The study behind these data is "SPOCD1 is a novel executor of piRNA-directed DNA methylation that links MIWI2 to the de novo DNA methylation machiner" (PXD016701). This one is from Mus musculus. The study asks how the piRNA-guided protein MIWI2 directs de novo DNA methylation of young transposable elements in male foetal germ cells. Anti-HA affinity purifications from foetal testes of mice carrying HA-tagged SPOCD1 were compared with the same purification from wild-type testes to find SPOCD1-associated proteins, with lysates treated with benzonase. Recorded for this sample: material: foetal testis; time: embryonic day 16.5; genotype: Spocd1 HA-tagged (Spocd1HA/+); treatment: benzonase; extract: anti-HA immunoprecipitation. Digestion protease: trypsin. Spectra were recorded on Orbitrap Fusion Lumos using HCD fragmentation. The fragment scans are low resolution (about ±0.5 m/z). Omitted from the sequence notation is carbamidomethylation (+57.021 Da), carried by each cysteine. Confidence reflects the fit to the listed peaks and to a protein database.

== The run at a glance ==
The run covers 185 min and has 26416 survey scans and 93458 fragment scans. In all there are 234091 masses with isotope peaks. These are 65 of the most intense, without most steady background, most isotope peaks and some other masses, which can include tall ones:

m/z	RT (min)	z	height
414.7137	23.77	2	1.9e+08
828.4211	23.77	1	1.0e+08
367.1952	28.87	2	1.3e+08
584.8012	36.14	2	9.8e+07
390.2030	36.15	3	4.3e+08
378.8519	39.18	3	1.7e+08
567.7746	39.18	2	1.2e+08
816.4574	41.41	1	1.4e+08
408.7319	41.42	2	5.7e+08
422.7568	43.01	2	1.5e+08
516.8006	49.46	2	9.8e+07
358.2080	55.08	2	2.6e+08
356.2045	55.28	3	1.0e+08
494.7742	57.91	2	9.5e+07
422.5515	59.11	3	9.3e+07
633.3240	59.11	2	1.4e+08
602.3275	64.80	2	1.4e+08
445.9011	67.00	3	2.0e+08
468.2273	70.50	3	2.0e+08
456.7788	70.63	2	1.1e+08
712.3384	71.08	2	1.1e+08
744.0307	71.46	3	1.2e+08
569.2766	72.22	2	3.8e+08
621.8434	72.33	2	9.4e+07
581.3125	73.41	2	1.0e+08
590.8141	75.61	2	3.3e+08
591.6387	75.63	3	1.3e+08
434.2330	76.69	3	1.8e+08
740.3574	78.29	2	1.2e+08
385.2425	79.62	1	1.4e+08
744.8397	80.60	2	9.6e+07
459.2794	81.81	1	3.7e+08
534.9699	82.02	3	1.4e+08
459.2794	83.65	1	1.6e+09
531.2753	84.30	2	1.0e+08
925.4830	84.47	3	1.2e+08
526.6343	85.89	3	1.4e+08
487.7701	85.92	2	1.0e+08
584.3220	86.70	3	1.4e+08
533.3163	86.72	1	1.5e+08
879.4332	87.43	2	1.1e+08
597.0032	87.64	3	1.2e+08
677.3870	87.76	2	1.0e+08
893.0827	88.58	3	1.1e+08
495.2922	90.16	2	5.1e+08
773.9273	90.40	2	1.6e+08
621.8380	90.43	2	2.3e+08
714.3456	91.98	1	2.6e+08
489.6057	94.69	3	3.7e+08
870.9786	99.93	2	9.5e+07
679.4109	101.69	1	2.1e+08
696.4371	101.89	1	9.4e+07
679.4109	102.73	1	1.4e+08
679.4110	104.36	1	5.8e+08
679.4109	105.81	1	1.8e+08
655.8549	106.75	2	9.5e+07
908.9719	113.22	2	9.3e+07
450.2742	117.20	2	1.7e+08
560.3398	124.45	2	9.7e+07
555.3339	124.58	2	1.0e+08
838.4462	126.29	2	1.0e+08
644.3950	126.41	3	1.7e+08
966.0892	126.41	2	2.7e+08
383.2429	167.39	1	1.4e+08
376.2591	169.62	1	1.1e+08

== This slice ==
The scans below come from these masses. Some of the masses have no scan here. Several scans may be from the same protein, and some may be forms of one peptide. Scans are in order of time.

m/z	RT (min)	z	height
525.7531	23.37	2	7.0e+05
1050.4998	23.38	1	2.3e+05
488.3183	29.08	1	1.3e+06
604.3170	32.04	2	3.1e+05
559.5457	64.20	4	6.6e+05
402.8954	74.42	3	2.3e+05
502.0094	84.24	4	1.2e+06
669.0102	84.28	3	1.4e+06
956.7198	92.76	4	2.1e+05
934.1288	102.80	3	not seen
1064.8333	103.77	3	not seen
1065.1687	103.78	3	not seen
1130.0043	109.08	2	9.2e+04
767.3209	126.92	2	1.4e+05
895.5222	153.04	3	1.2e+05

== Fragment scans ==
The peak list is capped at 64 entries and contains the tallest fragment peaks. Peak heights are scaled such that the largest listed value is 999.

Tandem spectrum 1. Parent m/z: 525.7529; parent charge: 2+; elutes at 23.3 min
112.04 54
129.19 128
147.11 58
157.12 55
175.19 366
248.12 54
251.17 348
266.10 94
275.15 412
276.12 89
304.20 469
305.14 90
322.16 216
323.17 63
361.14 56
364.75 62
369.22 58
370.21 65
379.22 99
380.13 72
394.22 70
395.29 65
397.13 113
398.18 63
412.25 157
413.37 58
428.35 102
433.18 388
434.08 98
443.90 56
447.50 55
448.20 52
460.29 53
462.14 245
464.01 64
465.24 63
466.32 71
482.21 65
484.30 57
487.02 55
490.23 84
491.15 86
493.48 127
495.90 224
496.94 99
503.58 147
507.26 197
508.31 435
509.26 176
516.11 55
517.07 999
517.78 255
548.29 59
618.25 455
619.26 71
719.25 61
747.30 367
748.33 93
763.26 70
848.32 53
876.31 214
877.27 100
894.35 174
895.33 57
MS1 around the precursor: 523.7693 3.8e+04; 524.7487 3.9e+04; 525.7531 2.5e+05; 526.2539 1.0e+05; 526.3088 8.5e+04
Putative peptide: RMSKDEER
P(correct): 99%
Other contenders: n/a
From: Nuclear factor 1 C-type (Nfic, P70255) (or a close relative)
Matched peaks:
112.04 54 none
129.19 128 a1
147.11 58 none
157.12 55 y1-H2O
175.19 366 y1
248.12 54 none
251.17 348 none
266.10 94 none
275.15 412 none
276.12 89 none
304.20 469 y2
305.14 90 none
322.16 216 none
323.17 63 none
361.14 56 none
364.75 62 none
369.22 58 none
370.21 65 none
379.22 99 none
380.13 72 none
394.22 70 none
395.29 65 none
397.13 113 none
398.18 63 none
412.25 157 none
413.37 58 none
428.35 102 none
433.18 388 y3
434.08 98 y3 isotope
443.90 56 none
447.50 55 none
448.20 52 none
460.29 53 none
462.14 245 none
464.01 64 none
465.24 63 none
466.32 71 none
482.21 65 none
484.30 57 none
487.02 55 none
490.23 84 none
491.15 86 none
493.48 127 none
495.90 224 none
496.94 99 none
503.58 147 none
507.26 197 none
508.31 435 none
509.26 176 none
516.11 55 none
517.07 999 prec-H2O 2+
517.78 255 none
548.29 59 y4
618.25 455 b5
619.26 71 b5 isotope
719.25 61 none
747.30 367 b6
748.33 93 b6 isotope
763.26 70 y6
848.32 53 a7
876.31 214 b7
877.27 100 b7 isotope
894.35 174 y7
895.33 57 y7 isotope

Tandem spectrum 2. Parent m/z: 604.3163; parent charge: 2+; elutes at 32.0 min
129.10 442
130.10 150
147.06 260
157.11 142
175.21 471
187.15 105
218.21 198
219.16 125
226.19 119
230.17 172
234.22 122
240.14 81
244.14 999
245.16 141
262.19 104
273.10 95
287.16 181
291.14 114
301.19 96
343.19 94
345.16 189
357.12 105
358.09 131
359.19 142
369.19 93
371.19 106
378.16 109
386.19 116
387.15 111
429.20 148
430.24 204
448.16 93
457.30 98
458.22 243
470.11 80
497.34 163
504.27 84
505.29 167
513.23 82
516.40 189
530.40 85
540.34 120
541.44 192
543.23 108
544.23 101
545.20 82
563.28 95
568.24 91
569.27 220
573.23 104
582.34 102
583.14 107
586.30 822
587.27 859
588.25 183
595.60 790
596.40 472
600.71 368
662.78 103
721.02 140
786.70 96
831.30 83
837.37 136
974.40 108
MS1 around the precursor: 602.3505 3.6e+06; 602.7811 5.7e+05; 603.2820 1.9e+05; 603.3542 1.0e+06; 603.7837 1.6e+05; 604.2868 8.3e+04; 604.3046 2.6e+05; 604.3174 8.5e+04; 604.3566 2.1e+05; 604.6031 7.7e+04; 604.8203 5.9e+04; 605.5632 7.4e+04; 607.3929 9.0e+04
Putative peptide: unassigned

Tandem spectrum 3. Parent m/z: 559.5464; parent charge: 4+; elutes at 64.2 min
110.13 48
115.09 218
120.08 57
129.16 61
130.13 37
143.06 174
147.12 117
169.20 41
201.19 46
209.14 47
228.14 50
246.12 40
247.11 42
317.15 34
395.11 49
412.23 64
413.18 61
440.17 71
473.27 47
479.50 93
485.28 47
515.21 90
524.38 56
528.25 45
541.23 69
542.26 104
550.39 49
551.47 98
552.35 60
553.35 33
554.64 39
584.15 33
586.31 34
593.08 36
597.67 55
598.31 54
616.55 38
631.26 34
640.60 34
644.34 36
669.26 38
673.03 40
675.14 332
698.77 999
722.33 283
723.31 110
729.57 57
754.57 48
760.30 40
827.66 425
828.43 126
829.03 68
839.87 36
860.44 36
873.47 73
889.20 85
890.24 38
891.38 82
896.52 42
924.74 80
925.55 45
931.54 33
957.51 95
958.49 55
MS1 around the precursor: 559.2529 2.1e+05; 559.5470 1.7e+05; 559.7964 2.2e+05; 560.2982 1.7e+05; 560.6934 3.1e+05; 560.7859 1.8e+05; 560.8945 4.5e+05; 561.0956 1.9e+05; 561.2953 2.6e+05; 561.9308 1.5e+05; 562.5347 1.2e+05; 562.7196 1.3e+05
Putative peptide: AAACAHPVLCVQPHHIGVAVK
P(correct): 99%
Other contenders: n/a
From: Nuclear factor 1 C-type (Nfic, P70255)
Matched peaks:
110.13 48 imm H
115.09 218 a2
120.08 57 none
129.16 61 none
130.13 37 none
143.06 174 b2
147.12 117 y1
169.20 41 none
201.19 46 none
209.14 47 none
228.14 50 y2-H2O
246.12 40 y2
247.11 42 none
317.15 34 y3
395.11 49 none
412.23 64 none
413.18 61 none
440.17 71 none
473.27 47 y5
479.50 93 y9 2+
485.28 47 none
515.21 90 none
524.38 56 none
528.25 45 none
541.23 69 none
542.26 104 none
550.39 49 none
551.47 98 none
552.35 60 none
553.35 33 none
554.64 39 none
584.15 33 none
586.31 34 y6
593.08 36 none
597.67 55 none
598.31 54 none
616.55 38 none
631.26 34 none
640.60 34 none
644.34 36 none
669.26 38 none
673.03 40 none
675.14 332 y18 3+
698.77 999 y19 3+
722.33 283 y20 3+
723.31 110 none
729.57 57 none
754.57 48 none
760.30 40 b8-H2O
827.66 425 y15 2+
828.43 126 none
829.03 68 none
839.87 36 none
860.44 36 y8
873.47 73 none
889.20 85 none
890.24 38 none
891.38 82 b9
896.52 42 none
924.74 80 none
925.55 45 none
931.54 33 y17 2+
957.51 95 y9
958.49 55 y9 isotope

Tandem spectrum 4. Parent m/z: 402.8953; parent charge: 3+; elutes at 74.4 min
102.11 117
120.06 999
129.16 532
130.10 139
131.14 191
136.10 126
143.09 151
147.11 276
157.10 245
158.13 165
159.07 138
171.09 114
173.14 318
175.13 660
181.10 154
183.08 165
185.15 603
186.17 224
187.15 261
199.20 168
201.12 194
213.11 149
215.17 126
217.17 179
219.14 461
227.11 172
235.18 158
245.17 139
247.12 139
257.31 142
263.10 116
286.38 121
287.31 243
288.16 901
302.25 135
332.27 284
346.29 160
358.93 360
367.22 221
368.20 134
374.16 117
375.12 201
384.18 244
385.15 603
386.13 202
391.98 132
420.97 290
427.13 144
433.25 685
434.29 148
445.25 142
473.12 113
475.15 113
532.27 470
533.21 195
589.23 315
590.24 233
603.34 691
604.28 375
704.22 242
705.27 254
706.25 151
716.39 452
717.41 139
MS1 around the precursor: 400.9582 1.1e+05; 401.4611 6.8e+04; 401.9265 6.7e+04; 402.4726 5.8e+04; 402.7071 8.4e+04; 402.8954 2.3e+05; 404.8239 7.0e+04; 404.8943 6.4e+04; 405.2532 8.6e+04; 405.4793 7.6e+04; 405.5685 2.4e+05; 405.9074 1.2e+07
Putative peptide: EDFVLAVTGKK
P(correct): 99%
Other contenders: n/a
From: Nuclear factor 1 C-type (Nfic, P70255)
Matched peaks:
102.11 117 none
120.06 999 imm F
129.16 532 y1-H2O
130.10 139 none
131.14 191 none
136.10 126 none
143.09 151 none
147.11 276 y1
157.10 245 none
158.13 165 none
159.07 138 none
171.09 114 none
173.14 318 none
175.13 660 none
181.10 154 none
183.08 165 none
185.15 603 none
186.17 224 none
187.15 261 none
199.20 168 none
201.12 194 none
213.11 149 none
215.17 126 none
217.17 179 none
219.14 461 none
227.11 172 none
235.18 158 none
245.17 139 none
247.12 139 none
257.31 142 none
263.10 116 none
286.38 121 none
287.31 243 none
288.16 901 none
302.25 135 y6 2+
332.27 284 y3
346.29 160 none
358.93 360 y7 2+
367.22 221 none
368.20 134 none
374.16 117 none
375.12 201 none
384.18 244 none
385.15 603 none
386.13 202 none
391.98 132 none
420.97 290 none
427.13 144 none
433.25 685 y4
434.29 148 y4 isotope
445.25 142 none
473.12 113 none
475.15 113 none
532.27 470 y5
533.21 195 y5 isotope
589.23 315 none
590.24 233 none
603.34 691 y6
604.28 375 none
704.22 242 none
705.27 254 none
706.25 151 none
716.39 452 y7
717.41 139 y7 isotope

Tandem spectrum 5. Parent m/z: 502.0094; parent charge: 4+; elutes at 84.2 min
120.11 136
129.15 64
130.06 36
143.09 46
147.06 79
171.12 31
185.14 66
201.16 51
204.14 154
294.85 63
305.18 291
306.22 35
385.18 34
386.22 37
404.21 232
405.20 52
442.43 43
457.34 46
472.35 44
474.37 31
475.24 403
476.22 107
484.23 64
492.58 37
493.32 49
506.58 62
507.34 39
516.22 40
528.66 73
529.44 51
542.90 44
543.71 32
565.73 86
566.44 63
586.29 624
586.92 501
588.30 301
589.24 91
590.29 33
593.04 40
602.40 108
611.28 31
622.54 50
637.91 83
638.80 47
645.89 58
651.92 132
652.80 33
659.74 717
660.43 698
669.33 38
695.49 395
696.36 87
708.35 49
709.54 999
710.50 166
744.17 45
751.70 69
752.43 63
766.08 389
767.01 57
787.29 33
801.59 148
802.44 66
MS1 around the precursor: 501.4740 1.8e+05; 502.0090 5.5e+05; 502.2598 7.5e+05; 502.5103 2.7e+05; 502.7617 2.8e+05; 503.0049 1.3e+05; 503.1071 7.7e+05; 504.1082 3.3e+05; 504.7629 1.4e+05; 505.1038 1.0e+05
Putative peptide: DIRPECREDFVLAVTGK
P(correct): 99%
Other contenders: n/a
From: Nuclear factor 1 C-type (Nfic, P70255)
Matched peaks:
120.11 136 imm F
129.15 64 none
130.06 36 none
143.09 46 none
147.06 79 y1
171.12 31 none
185.14 66 none
201.16 51 a2
204.14 154 y2
294.85 63 none
305.18 291 y3
306.22 35 none
385.18 34 b3
386.22 37 none
404.21 232 y4
405.20 52 y4 isotope
442.43 43 none
457.34 46 none
472.35 44 none
474.37 31 none
475.24 403 y5
476.22 107 y5 isotope
484.23 64 none
492.58 37 none
493.32 49 none
506.58 62 none
507.34 39 none
516.22 40 none
528.66 73 none
529.44 51 none
542.90 44 none
543.71 32 none
565.73 86 none
566.44 63 none
586.29 624 b9 2+
586.92 501 none
588.30 301 y6
589.24 91 y6 isotope
590.29 33 none
593.04 40 none
602.40 108 none
611.28 31 b5
622.54 50 none
637.91 83 none
638.80 47 none
645.89 58 none
651.92 132 none
652.80 33 none
659.74 717 b10 2+
660.43 698 none
669.33 38 none
695.49 395 none
696.36 87 none
708.35 49 none
709.54 999 b11 2+
710.50 166 none
744.17 45 none
751.70 69 none
752.43 63 none
766.08 389 b12 2+
767.01 57 none
787.29 33 none
801.59 148 b13 2+
802.44 66 none

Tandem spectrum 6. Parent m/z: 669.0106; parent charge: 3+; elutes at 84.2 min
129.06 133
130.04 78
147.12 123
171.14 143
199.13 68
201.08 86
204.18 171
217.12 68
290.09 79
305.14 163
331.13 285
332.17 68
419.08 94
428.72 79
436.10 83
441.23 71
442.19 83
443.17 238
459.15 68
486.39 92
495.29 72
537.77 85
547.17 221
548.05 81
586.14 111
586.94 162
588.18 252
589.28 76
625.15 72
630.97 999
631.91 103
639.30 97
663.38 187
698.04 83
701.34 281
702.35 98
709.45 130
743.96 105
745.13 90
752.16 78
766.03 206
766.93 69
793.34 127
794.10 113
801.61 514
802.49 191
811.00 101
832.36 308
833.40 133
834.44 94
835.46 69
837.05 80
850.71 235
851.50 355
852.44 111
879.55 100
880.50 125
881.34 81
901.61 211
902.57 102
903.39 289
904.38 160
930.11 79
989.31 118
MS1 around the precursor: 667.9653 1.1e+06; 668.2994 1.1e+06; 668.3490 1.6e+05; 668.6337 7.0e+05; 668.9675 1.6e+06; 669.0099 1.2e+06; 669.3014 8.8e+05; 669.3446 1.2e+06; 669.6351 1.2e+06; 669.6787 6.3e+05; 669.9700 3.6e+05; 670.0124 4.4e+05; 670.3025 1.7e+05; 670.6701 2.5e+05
The same neutral mass as scan 5, in a different charge state and at about the same time. Recurring here: that scan's b9 2+, b11 2+, b12 2+, b13 2+, y1, y2, y3 and y6.
Putative peptide: DIRPECREDFVLAVTGK
P(correct): 99%
Other contenders: n/a
From: Nuclear factor 1 C-type (Nfic, P70255)
Matched peaks:
129.06 133 y1-H2O
130.04 78 none
147.12 123 y1
171.14 143 none
199.13 68 none
201.08 86 a2
204.18 171 y2
217.12 68 none
290.09 79 none
305.14 163 y3
331.13 285 none
332.17 68 none
419.08 94 none
428.72 79 none
436.10 83 none
441.23 71 none
442.19 83 none
443.17 238 none
459.15 68 none
486.39 92 none
495.29 72 none
537.77 85 none
547.17 221 none
548.05 81 none
586.14 111 b9 2+
586.94 162 none
588.18 252 y6
589.28 76 y6 isotope
625.15 72 none
630.97 999 y16 3+
631.91 103 none
639.30 97 none
663.38 187 none
698.04 83 y12 2+
701.34 281 none
702.35 98 none
709.45 130 b11 2+
743.96 105 none
745.13 90 none
752.16 78 none
766.03 206 b12 2+
766.93 69 none
793.34 127 none
794.10 113 none
801.61 514 b13 2+
802.49 191 none
811.00 101 y14 2+
832.36 308 none
833.40 133 none
834.44 94 none
835.46 69 none
837.05 80 none
850.71 235 none
851.50 355 none
852.44 111 none
879.55 100 none
880.50 125 none
881.34 81 none
901.61 211 b15 2+
902.57 102 none
903.39 289 none
904.38 160 none
930.11 79 b16 2+
989.31 118 none

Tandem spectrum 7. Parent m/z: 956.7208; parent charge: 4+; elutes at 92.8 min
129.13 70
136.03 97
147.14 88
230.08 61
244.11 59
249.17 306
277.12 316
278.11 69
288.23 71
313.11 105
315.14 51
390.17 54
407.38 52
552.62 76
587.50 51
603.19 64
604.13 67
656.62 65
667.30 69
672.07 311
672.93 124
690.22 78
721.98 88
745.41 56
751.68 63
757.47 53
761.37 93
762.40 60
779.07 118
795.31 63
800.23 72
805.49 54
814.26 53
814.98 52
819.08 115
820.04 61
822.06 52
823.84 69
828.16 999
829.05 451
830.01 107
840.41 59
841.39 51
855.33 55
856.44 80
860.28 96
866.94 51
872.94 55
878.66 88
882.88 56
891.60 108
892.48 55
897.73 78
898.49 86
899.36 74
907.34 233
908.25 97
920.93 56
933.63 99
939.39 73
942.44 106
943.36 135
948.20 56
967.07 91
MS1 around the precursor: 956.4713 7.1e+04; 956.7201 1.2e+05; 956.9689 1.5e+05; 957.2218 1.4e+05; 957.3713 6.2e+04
Putative peptide: IYISNTFSPSKADGDNAGTAGTPGGTPAADKVASWELR as its M+1 isotope
P(correct): 95%
Other contenders: n/a
From: SWI/SNF-related matrix-associated actin-dependent regulator of chromatin subfamily D member 2 (Smarcd2, Q99JR8)
Matched peaks:
129.13 70 none
136.03 97 imm Y
147.14 88 none
230.08 61 none
244.11 59 none
249.17 306 a2
277.12 316 b2
278.11 69 none
288.23 71 y2
313.11 105 none
315.14 51 none
390.17 54 b3
407.38 52 none
552.62 76 none
587.50 51 none
603.19 64 y4
604.13 67 none
656.62 65 none
667.30 69 none
672.07 311 y12 2+
672.93 124 none
690.22 78 y5
721.98 88 none
745.41 56 none
751.68 63 none
757.47 53 none
761.37 93 y6
762.40 60 none
779.07 118 none
795.31 63 none
800.23 72 none
805.49 54 none
814.26 53 none
814.98 52 none
819.08 115 none
820.04 61 none
822.06 52 none
823.84 69 none
828.16 999 y16 2+
829.05 451 none
830.01 107 none
840.41 59 none
841.39 51 none
855.33 55 none
856.44 80 none
860.28 96 y7
866.94 51 none
872.94 55 none
878.66 88 y17 2+
882.88 56 none
891.60 108 b17 2+
892.48 55 none
897.73 78 none
898.49 86 a8
899.36 74 none
907.34 233 y18 2+
908.25 97 none
920.93 56 none
933.63 99 y19-H2O 2+
939.39 73 none
942.44 106 y19 2+
943.36 135 none
948.20 56 none
967.07 91 none

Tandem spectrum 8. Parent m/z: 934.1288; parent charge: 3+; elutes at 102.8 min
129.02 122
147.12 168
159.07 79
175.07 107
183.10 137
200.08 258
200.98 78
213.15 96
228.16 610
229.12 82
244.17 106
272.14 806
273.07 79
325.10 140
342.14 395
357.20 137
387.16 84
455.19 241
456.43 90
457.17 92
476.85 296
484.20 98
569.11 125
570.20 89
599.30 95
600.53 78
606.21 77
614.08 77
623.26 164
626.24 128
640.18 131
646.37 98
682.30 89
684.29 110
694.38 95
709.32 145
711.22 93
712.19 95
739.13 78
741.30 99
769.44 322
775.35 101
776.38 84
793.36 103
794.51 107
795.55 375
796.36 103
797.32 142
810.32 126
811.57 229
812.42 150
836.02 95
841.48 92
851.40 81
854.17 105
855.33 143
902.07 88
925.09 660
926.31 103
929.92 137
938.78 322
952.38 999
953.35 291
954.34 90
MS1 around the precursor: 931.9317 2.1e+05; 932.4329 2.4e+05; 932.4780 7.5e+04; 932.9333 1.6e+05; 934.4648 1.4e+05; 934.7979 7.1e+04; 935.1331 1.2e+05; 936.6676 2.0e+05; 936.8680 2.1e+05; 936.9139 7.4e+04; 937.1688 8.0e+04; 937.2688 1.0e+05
Putative peptide: NLNLNAAVDPDEINIEIPNDSHSAPK
P(correct): 99%
Other contenders: n/a
From: Ubiquitin carboxyl-terminal hydrolase 16 (Usp16, Q99LG0)
Matched peaks:
129.02 122 y1-H2O
147.12 168 y1
159.07 79 none
175.07 107 none
183.10 137 none
200.08 258 a2
200.98 78 none
213.15 96 none
228.16 610 b2
229.12 82 none
244.17 106 y2
272.14 806 none
273.07 79 none
325.10 140 b3-NH3
342.14 395 b3
357.20 137 none
387.16 84 none
455.19 241 b4
456.43 90 none
457.17 92 none
476.85 296 y9 2+
484.20 98 none
569.11 125 none
570.20 89 none
599.30 95 none
600.53 78 none
606.21 77 none
614.08 77 none
623.26 164 b6-NH3
626.24 128 y6
640.18 131 none
646.37 98 none
682.30 89 none
684.29 110 none
694.38 95 none
709.32 145 none
711.22 93 b7 or y13 2+
712.19 95 none
739.13 78 none
741.30 99 y7
769.44 322 none
775.35 101 none
776.38 84 none
793.36 103 b8-NH3
794.51 107 none
795.55 375 none
796.36 103 none
797.32 142 none
810.32 126 b8
811.57 229 none
812.42 150 none
836.02 95 none
841.48 92 none
851.40 81 none
854.17 105 none
855.33 143 y8
902.07 88 none
925.09 660 b17 2+
926.31 103 none
929.92 137 none
938.78 322 y17 2+
952.38 999 y9
953.35 291 y9 isotope
954.34 90 none

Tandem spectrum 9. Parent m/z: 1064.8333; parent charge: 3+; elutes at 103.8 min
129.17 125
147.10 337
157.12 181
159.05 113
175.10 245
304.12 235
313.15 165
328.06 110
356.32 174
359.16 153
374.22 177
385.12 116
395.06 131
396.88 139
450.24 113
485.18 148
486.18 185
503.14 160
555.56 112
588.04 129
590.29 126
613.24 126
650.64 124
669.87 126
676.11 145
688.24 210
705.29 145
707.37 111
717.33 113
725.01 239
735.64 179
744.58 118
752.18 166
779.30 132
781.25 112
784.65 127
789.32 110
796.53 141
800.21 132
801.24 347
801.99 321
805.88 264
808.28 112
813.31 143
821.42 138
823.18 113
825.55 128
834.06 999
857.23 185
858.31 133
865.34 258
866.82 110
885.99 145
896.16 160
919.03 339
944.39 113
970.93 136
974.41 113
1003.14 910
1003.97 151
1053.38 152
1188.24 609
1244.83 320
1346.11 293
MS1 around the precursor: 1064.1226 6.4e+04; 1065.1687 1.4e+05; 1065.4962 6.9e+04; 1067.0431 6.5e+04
Putative peptide: SANTESDLGIVTPAPECPRDFNGAFLEER
P(correct): 90%
Other contenders: n/a
From: Ubiquitin carboxyl-terminal hydrolase 16 (Usp16, Q99LG0)
Matched peaks:
129.17 125 none
147.10 337 none
157.12 181 y1-H2O
159.05 113 b2
175.10 245 y1
304.12 235 y2
313.15 165 none
328.06 110 none
356.32 174 none
359.16 153 none
374.22 177 b4
385.12 116 none
395.06 131 none
396.88 139 none
450.24 113 none
485.18 148 b5-H2O
486.18 185 b5-NH3
503.14 160 b5
555.56 112 none
588.04 129 none
590.29 126 b6
613.24 126 y15 3+
650.64 124 none
669.87 126 b14-H2O 2+
676.11 145 none
688.24 210 b7-NH3
705.29 145 b7
707.37 111 none
717.33 113 none
725.01 239 none
735.64 179 none
744.58 118 none
752.18 166 none
779.30 132 none
781.25 112 none
784.65 127 none
789.32 110 none
796.53 141 none
800.21 132 b8-H2O
801.24 347 b8-NH3
801.99 321 none
805.88 264 y13 2+
808.28 112 none
813.31 143 none
821.42 138 y7
823.18 113 none
825.55 128 none
834.06 999 none
857.23 185 b9-H2O
858.31 133 none
865.34 258 none
866.82 110 none
885.99 145 none
896.16 160 none
919.03 339 y15 2+
944.39 113 none
970.93 136 none
974.41 113 y26 3+
1003.14 910 y17 2+
1003.97 151 none
1053.38 152 y18 2+
1188.24 609 y21 2+
1244.83 320 y22 2+
1346.11 293 y24 2+

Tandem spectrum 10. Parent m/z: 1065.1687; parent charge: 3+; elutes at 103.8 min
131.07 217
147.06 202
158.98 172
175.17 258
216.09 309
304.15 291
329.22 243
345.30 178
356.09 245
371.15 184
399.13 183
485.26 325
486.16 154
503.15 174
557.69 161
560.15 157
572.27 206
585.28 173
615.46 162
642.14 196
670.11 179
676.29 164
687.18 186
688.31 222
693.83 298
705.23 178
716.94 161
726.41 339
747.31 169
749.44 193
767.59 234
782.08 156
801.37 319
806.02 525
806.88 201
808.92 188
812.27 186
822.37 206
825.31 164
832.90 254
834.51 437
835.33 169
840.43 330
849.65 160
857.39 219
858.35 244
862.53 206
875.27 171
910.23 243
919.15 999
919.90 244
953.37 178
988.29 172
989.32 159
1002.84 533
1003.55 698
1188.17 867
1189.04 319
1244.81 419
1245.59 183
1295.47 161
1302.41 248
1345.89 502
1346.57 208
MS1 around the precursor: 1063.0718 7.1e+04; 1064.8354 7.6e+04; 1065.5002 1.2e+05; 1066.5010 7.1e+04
Putative peptide: SANTESDLGIVTPAPECPRDFNGAFLEER as its M+1 isotope
P(correct): 85%
Other contenders: something unlisted (15%)
From: Ubiquitin carboxyl-terminal hydrolase 16 (Usp16, Q99LG0)
Matched peaks:
131.07 217 a2
147.06 202 none
158.98 172 b2
175.17 258 y1
216.09 309 none
304.15 291 y2
329.22 243 none
345.30 178 none
356.09 245 none
371.15 184 none
399.13 183 none
485.26 325 b5-H2O
486.16 154 none
503.15 174 b5
557.69 161 none
560.15 157 none
572.27 206 b6-H2O
585.28 173 none
615.46 162 none
642.14 196 none
670.11 179 b14-H2O 2+
676.29 164 y5-NH3
687.18 186 none
688.31 222 b7-NH3
693.83 298 none
705.23 178 b7
716.94 161 none
726.41 339 none
747.31 169 none
749.44 193 none
767.59 234 none
782.08 156 none
801.37 319 b8-NH3
806.02 525 y13 2+
806.88 201 none
808.92 188 none
812.27 186 none
822.37 206 none
825.31 164 none
832.90 254 none
834.51 437 none
835.33 169 none
840.43 330 none
849.65 160 none
857.39 219 b9-H2O
858.35 244 b9-NH3
862.53 206 none
875.27 171 b9
910.23 243 none
919.15 999 y15 2+
919.90 244 none
953.37 178 none
988.29 172 none
989.32 159 none
1002.84 533 y17 2+
1003.55 698 none
1188.17 867 y21 2+
1189.04 319 none
1244.81 419 y22 2+
1245.59 183 none
1295.47 161 none
1302.41 248 y23 2+
1345.89 502 y24 2+
1346.57 208 none

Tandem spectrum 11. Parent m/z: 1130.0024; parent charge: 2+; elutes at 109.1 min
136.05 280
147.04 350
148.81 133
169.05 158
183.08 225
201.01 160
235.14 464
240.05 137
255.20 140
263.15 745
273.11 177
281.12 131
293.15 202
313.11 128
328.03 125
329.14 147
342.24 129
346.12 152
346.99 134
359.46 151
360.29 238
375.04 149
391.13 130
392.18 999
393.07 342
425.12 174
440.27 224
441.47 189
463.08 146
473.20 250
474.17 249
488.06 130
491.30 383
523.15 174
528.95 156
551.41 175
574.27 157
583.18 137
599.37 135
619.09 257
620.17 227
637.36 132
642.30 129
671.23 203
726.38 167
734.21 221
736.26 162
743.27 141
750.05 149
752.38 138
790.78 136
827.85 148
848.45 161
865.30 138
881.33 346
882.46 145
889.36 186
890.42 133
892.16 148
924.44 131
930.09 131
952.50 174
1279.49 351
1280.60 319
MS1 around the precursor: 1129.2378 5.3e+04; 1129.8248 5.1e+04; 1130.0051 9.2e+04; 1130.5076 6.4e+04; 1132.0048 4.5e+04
Putative peptide: VYEVMNEDPETAFCTLANR
P(correct): 99%
Other contenders: n/a
From: Ubiquitin carboxyl-terminal hydrolase 16 (Usp16, Q99LG0)
Matched peaks:
136.05 280 imm Y
147.04 350 none
148.81 133 none
169.05 158 none
183.08 225 none
201.01 160 none
235.14 464 a2
240.05 137 none
255.20 140 none
263.15 745 b2
273.11 177 none
281.12 131 none
293.15 202 none
313.11 128 none
328.03 125 none
329.14 147 none
342.24 129 y3-H2O
346.12 152 none
346.99 134 none
359.46 151 none
360.29 238 y3
375.04 149 none
391.13 130 none
392.18 999 b3
393.07 342 b3 isotope
425.12 174 none
440.27 224 none
441.47 189 none
463.08 146 a4
473.20 250 y4 or b4-H2O
474.17 249 none
488.06 130 none
491.30 383 b4
523.15 174 none
528.95 156 none
551.41 175 none
574.27 157 y5
583.18 137 none
599.37 135 none
619.09 257 none
620.17 227 none
637.36 132 none
642.30 129 none
671.23 203 none
726.38 167 none
734.21 221 y6
736.26 162 b6
743.27 141 none
750.05 149 none
752.38 138 none
790.78 136 none
827.85 148 none
848.45 161 b7-NH3
865.30 138 b7
881.33 346 y7
882.46 145 y7 isotope
889.36 186 none
890.42 133 none
892.16 148 none
924.44 131 none
930.09 131 none
952.50 174 y8
1279.49 351 y11
1280.60 319 y11 isotope

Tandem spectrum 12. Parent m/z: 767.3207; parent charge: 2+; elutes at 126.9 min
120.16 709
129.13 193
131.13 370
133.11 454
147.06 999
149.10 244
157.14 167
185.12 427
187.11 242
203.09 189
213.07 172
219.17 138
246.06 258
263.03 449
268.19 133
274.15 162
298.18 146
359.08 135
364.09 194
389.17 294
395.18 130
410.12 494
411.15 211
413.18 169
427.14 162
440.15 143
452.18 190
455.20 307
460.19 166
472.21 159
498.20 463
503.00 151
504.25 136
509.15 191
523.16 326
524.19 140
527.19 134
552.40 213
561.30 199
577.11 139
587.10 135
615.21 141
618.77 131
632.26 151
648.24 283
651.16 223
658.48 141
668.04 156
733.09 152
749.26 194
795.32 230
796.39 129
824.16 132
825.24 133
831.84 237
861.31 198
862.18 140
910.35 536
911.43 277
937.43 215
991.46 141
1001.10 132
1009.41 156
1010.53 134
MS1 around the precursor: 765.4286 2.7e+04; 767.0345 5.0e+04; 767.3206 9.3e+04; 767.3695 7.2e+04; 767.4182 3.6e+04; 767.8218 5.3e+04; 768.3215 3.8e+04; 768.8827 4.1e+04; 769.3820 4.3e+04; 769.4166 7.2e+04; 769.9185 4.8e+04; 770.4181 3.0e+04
Putative peptide: QDDLCTQFFCLS
P(correct): 90%
Other contenders: n/a
From: Nucleolar complex protein 4 homolog (Noc4l, Q8BHY2)
Matched peaks:
120.16 709 imm F
129.13 193 none
131.13 370 none
133.11 454 none
147.06 999 none
149.10 244 none
157.14 167 none
185.12 427 none
187.11 242 none
203.09 189 none
213.07 172 none
219.17 138 y2
246.06 258 none
263.03 449 none
268.19 133 none
274.15 162 none
298.18 146 none
359.08 135 b3
364.09 194 none
389.17 294 none
395.18 130 none
410.12 494 none
411.15 211 none
413.18 169 none
427.14 162 none
440.15 143 none
452.18 190 none
455.20 307 b4-NH3
460.19 166 none
472.21 159 b4
498.20 463 none
503.00 151 none
504.25 136 none
509.15 191 none
523.16 326 none
524.19 140 none
527.19 134 none
552.40 213 none
561.30 199 none
577.11 139 none
587.10 135 none
615.21 141 b5-NH3
618.77 131 none
632.26 151 b5
648.24 283 none
651.16 223 none
658.48 141 none
668.04 156 none
733.09 152 b6
749.26 194 none
795.32 230 none
796.39 129 none
824.16 132 none
825.24 133 none
831.84 237 none
861.31 198 b7
862.18 140 b7 isotope
910.35 536 none
911.43 277 none
937.43 215 none
991.46 141 b8-NH3
1001.10 132 none
1009.41 156 none
1010.53 134 none

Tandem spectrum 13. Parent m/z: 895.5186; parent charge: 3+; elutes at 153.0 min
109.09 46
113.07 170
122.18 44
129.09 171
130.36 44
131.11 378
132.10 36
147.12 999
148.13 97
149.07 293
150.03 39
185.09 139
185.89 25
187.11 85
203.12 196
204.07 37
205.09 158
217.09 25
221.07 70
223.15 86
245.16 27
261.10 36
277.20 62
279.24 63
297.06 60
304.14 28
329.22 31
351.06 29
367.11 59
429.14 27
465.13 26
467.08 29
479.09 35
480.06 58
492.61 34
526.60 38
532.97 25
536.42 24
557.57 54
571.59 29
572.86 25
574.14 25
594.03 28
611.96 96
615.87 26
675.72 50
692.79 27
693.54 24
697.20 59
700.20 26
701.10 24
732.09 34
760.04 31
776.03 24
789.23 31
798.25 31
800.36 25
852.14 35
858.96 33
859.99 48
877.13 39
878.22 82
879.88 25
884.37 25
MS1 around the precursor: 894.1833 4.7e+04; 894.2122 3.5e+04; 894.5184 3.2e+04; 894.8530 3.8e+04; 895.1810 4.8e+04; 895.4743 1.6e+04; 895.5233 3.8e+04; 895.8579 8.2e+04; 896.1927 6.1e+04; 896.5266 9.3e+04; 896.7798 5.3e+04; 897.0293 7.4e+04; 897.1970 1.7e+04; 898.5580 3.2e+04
Putative peptide: no confident match

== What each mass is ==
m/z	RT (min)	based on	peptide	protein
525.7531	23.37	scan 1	RMSKDEER	Nfic (or a close relative)
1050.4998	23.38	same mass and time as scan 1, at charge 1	RMSKDEER	Nfic (or a close relative)
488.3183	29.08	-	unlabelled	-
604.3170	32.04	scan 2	unlabelled	-
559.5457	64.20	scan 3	AAACAHPVLCVQPHHIGVAVK	Nfic
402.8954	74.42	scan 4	EDFVLAVTGKK	Nfic
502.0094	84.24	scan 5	DIRPECREDFVLAVTGK	Nfic
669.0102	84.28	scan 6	DIRPECREDFVLAVTGK	Nfic
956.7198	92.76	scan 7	IYISNTFSPSKADGDNAGTAGTPGGTPAADKVASWELR as its M+1 isotope	Smarcd2
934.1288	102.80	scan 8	NLNLNAAVDPDEINIEIPNDSHSAPK	Usp16
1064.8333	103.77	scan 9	SANTESDLGIVTPAPECPRDFNGAFLEER	Usp16
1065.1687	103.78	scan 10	SANTESDLGIVTPAPECPRDFNGAFLEER as its M+1 isotope	Usp16
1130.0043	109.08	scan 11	VYEVMNEDPETAFCTLANR	Usp16
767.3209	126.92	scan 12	QDDLCTQFFCLS	Noc4l
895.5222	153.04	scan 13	unlabelled	-

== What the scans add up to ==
- Scans 1, 3, 4, 5 and 6: 4 peptides of Nuclear factor 1 C-type (Nfic, P70255). These scans cover residues 48-55, 83-100 and 154-174 of its 439 residues. 1 of the peptides could also come from a close relative.
- Scans 8, 9, 10 and 11: 3 peptides of Ubiquitin carboxyl-terminal hydrolase 16 (Usp16, Q99LG0). These scans cover residues 539-567 and 580-624 of its 825 residues.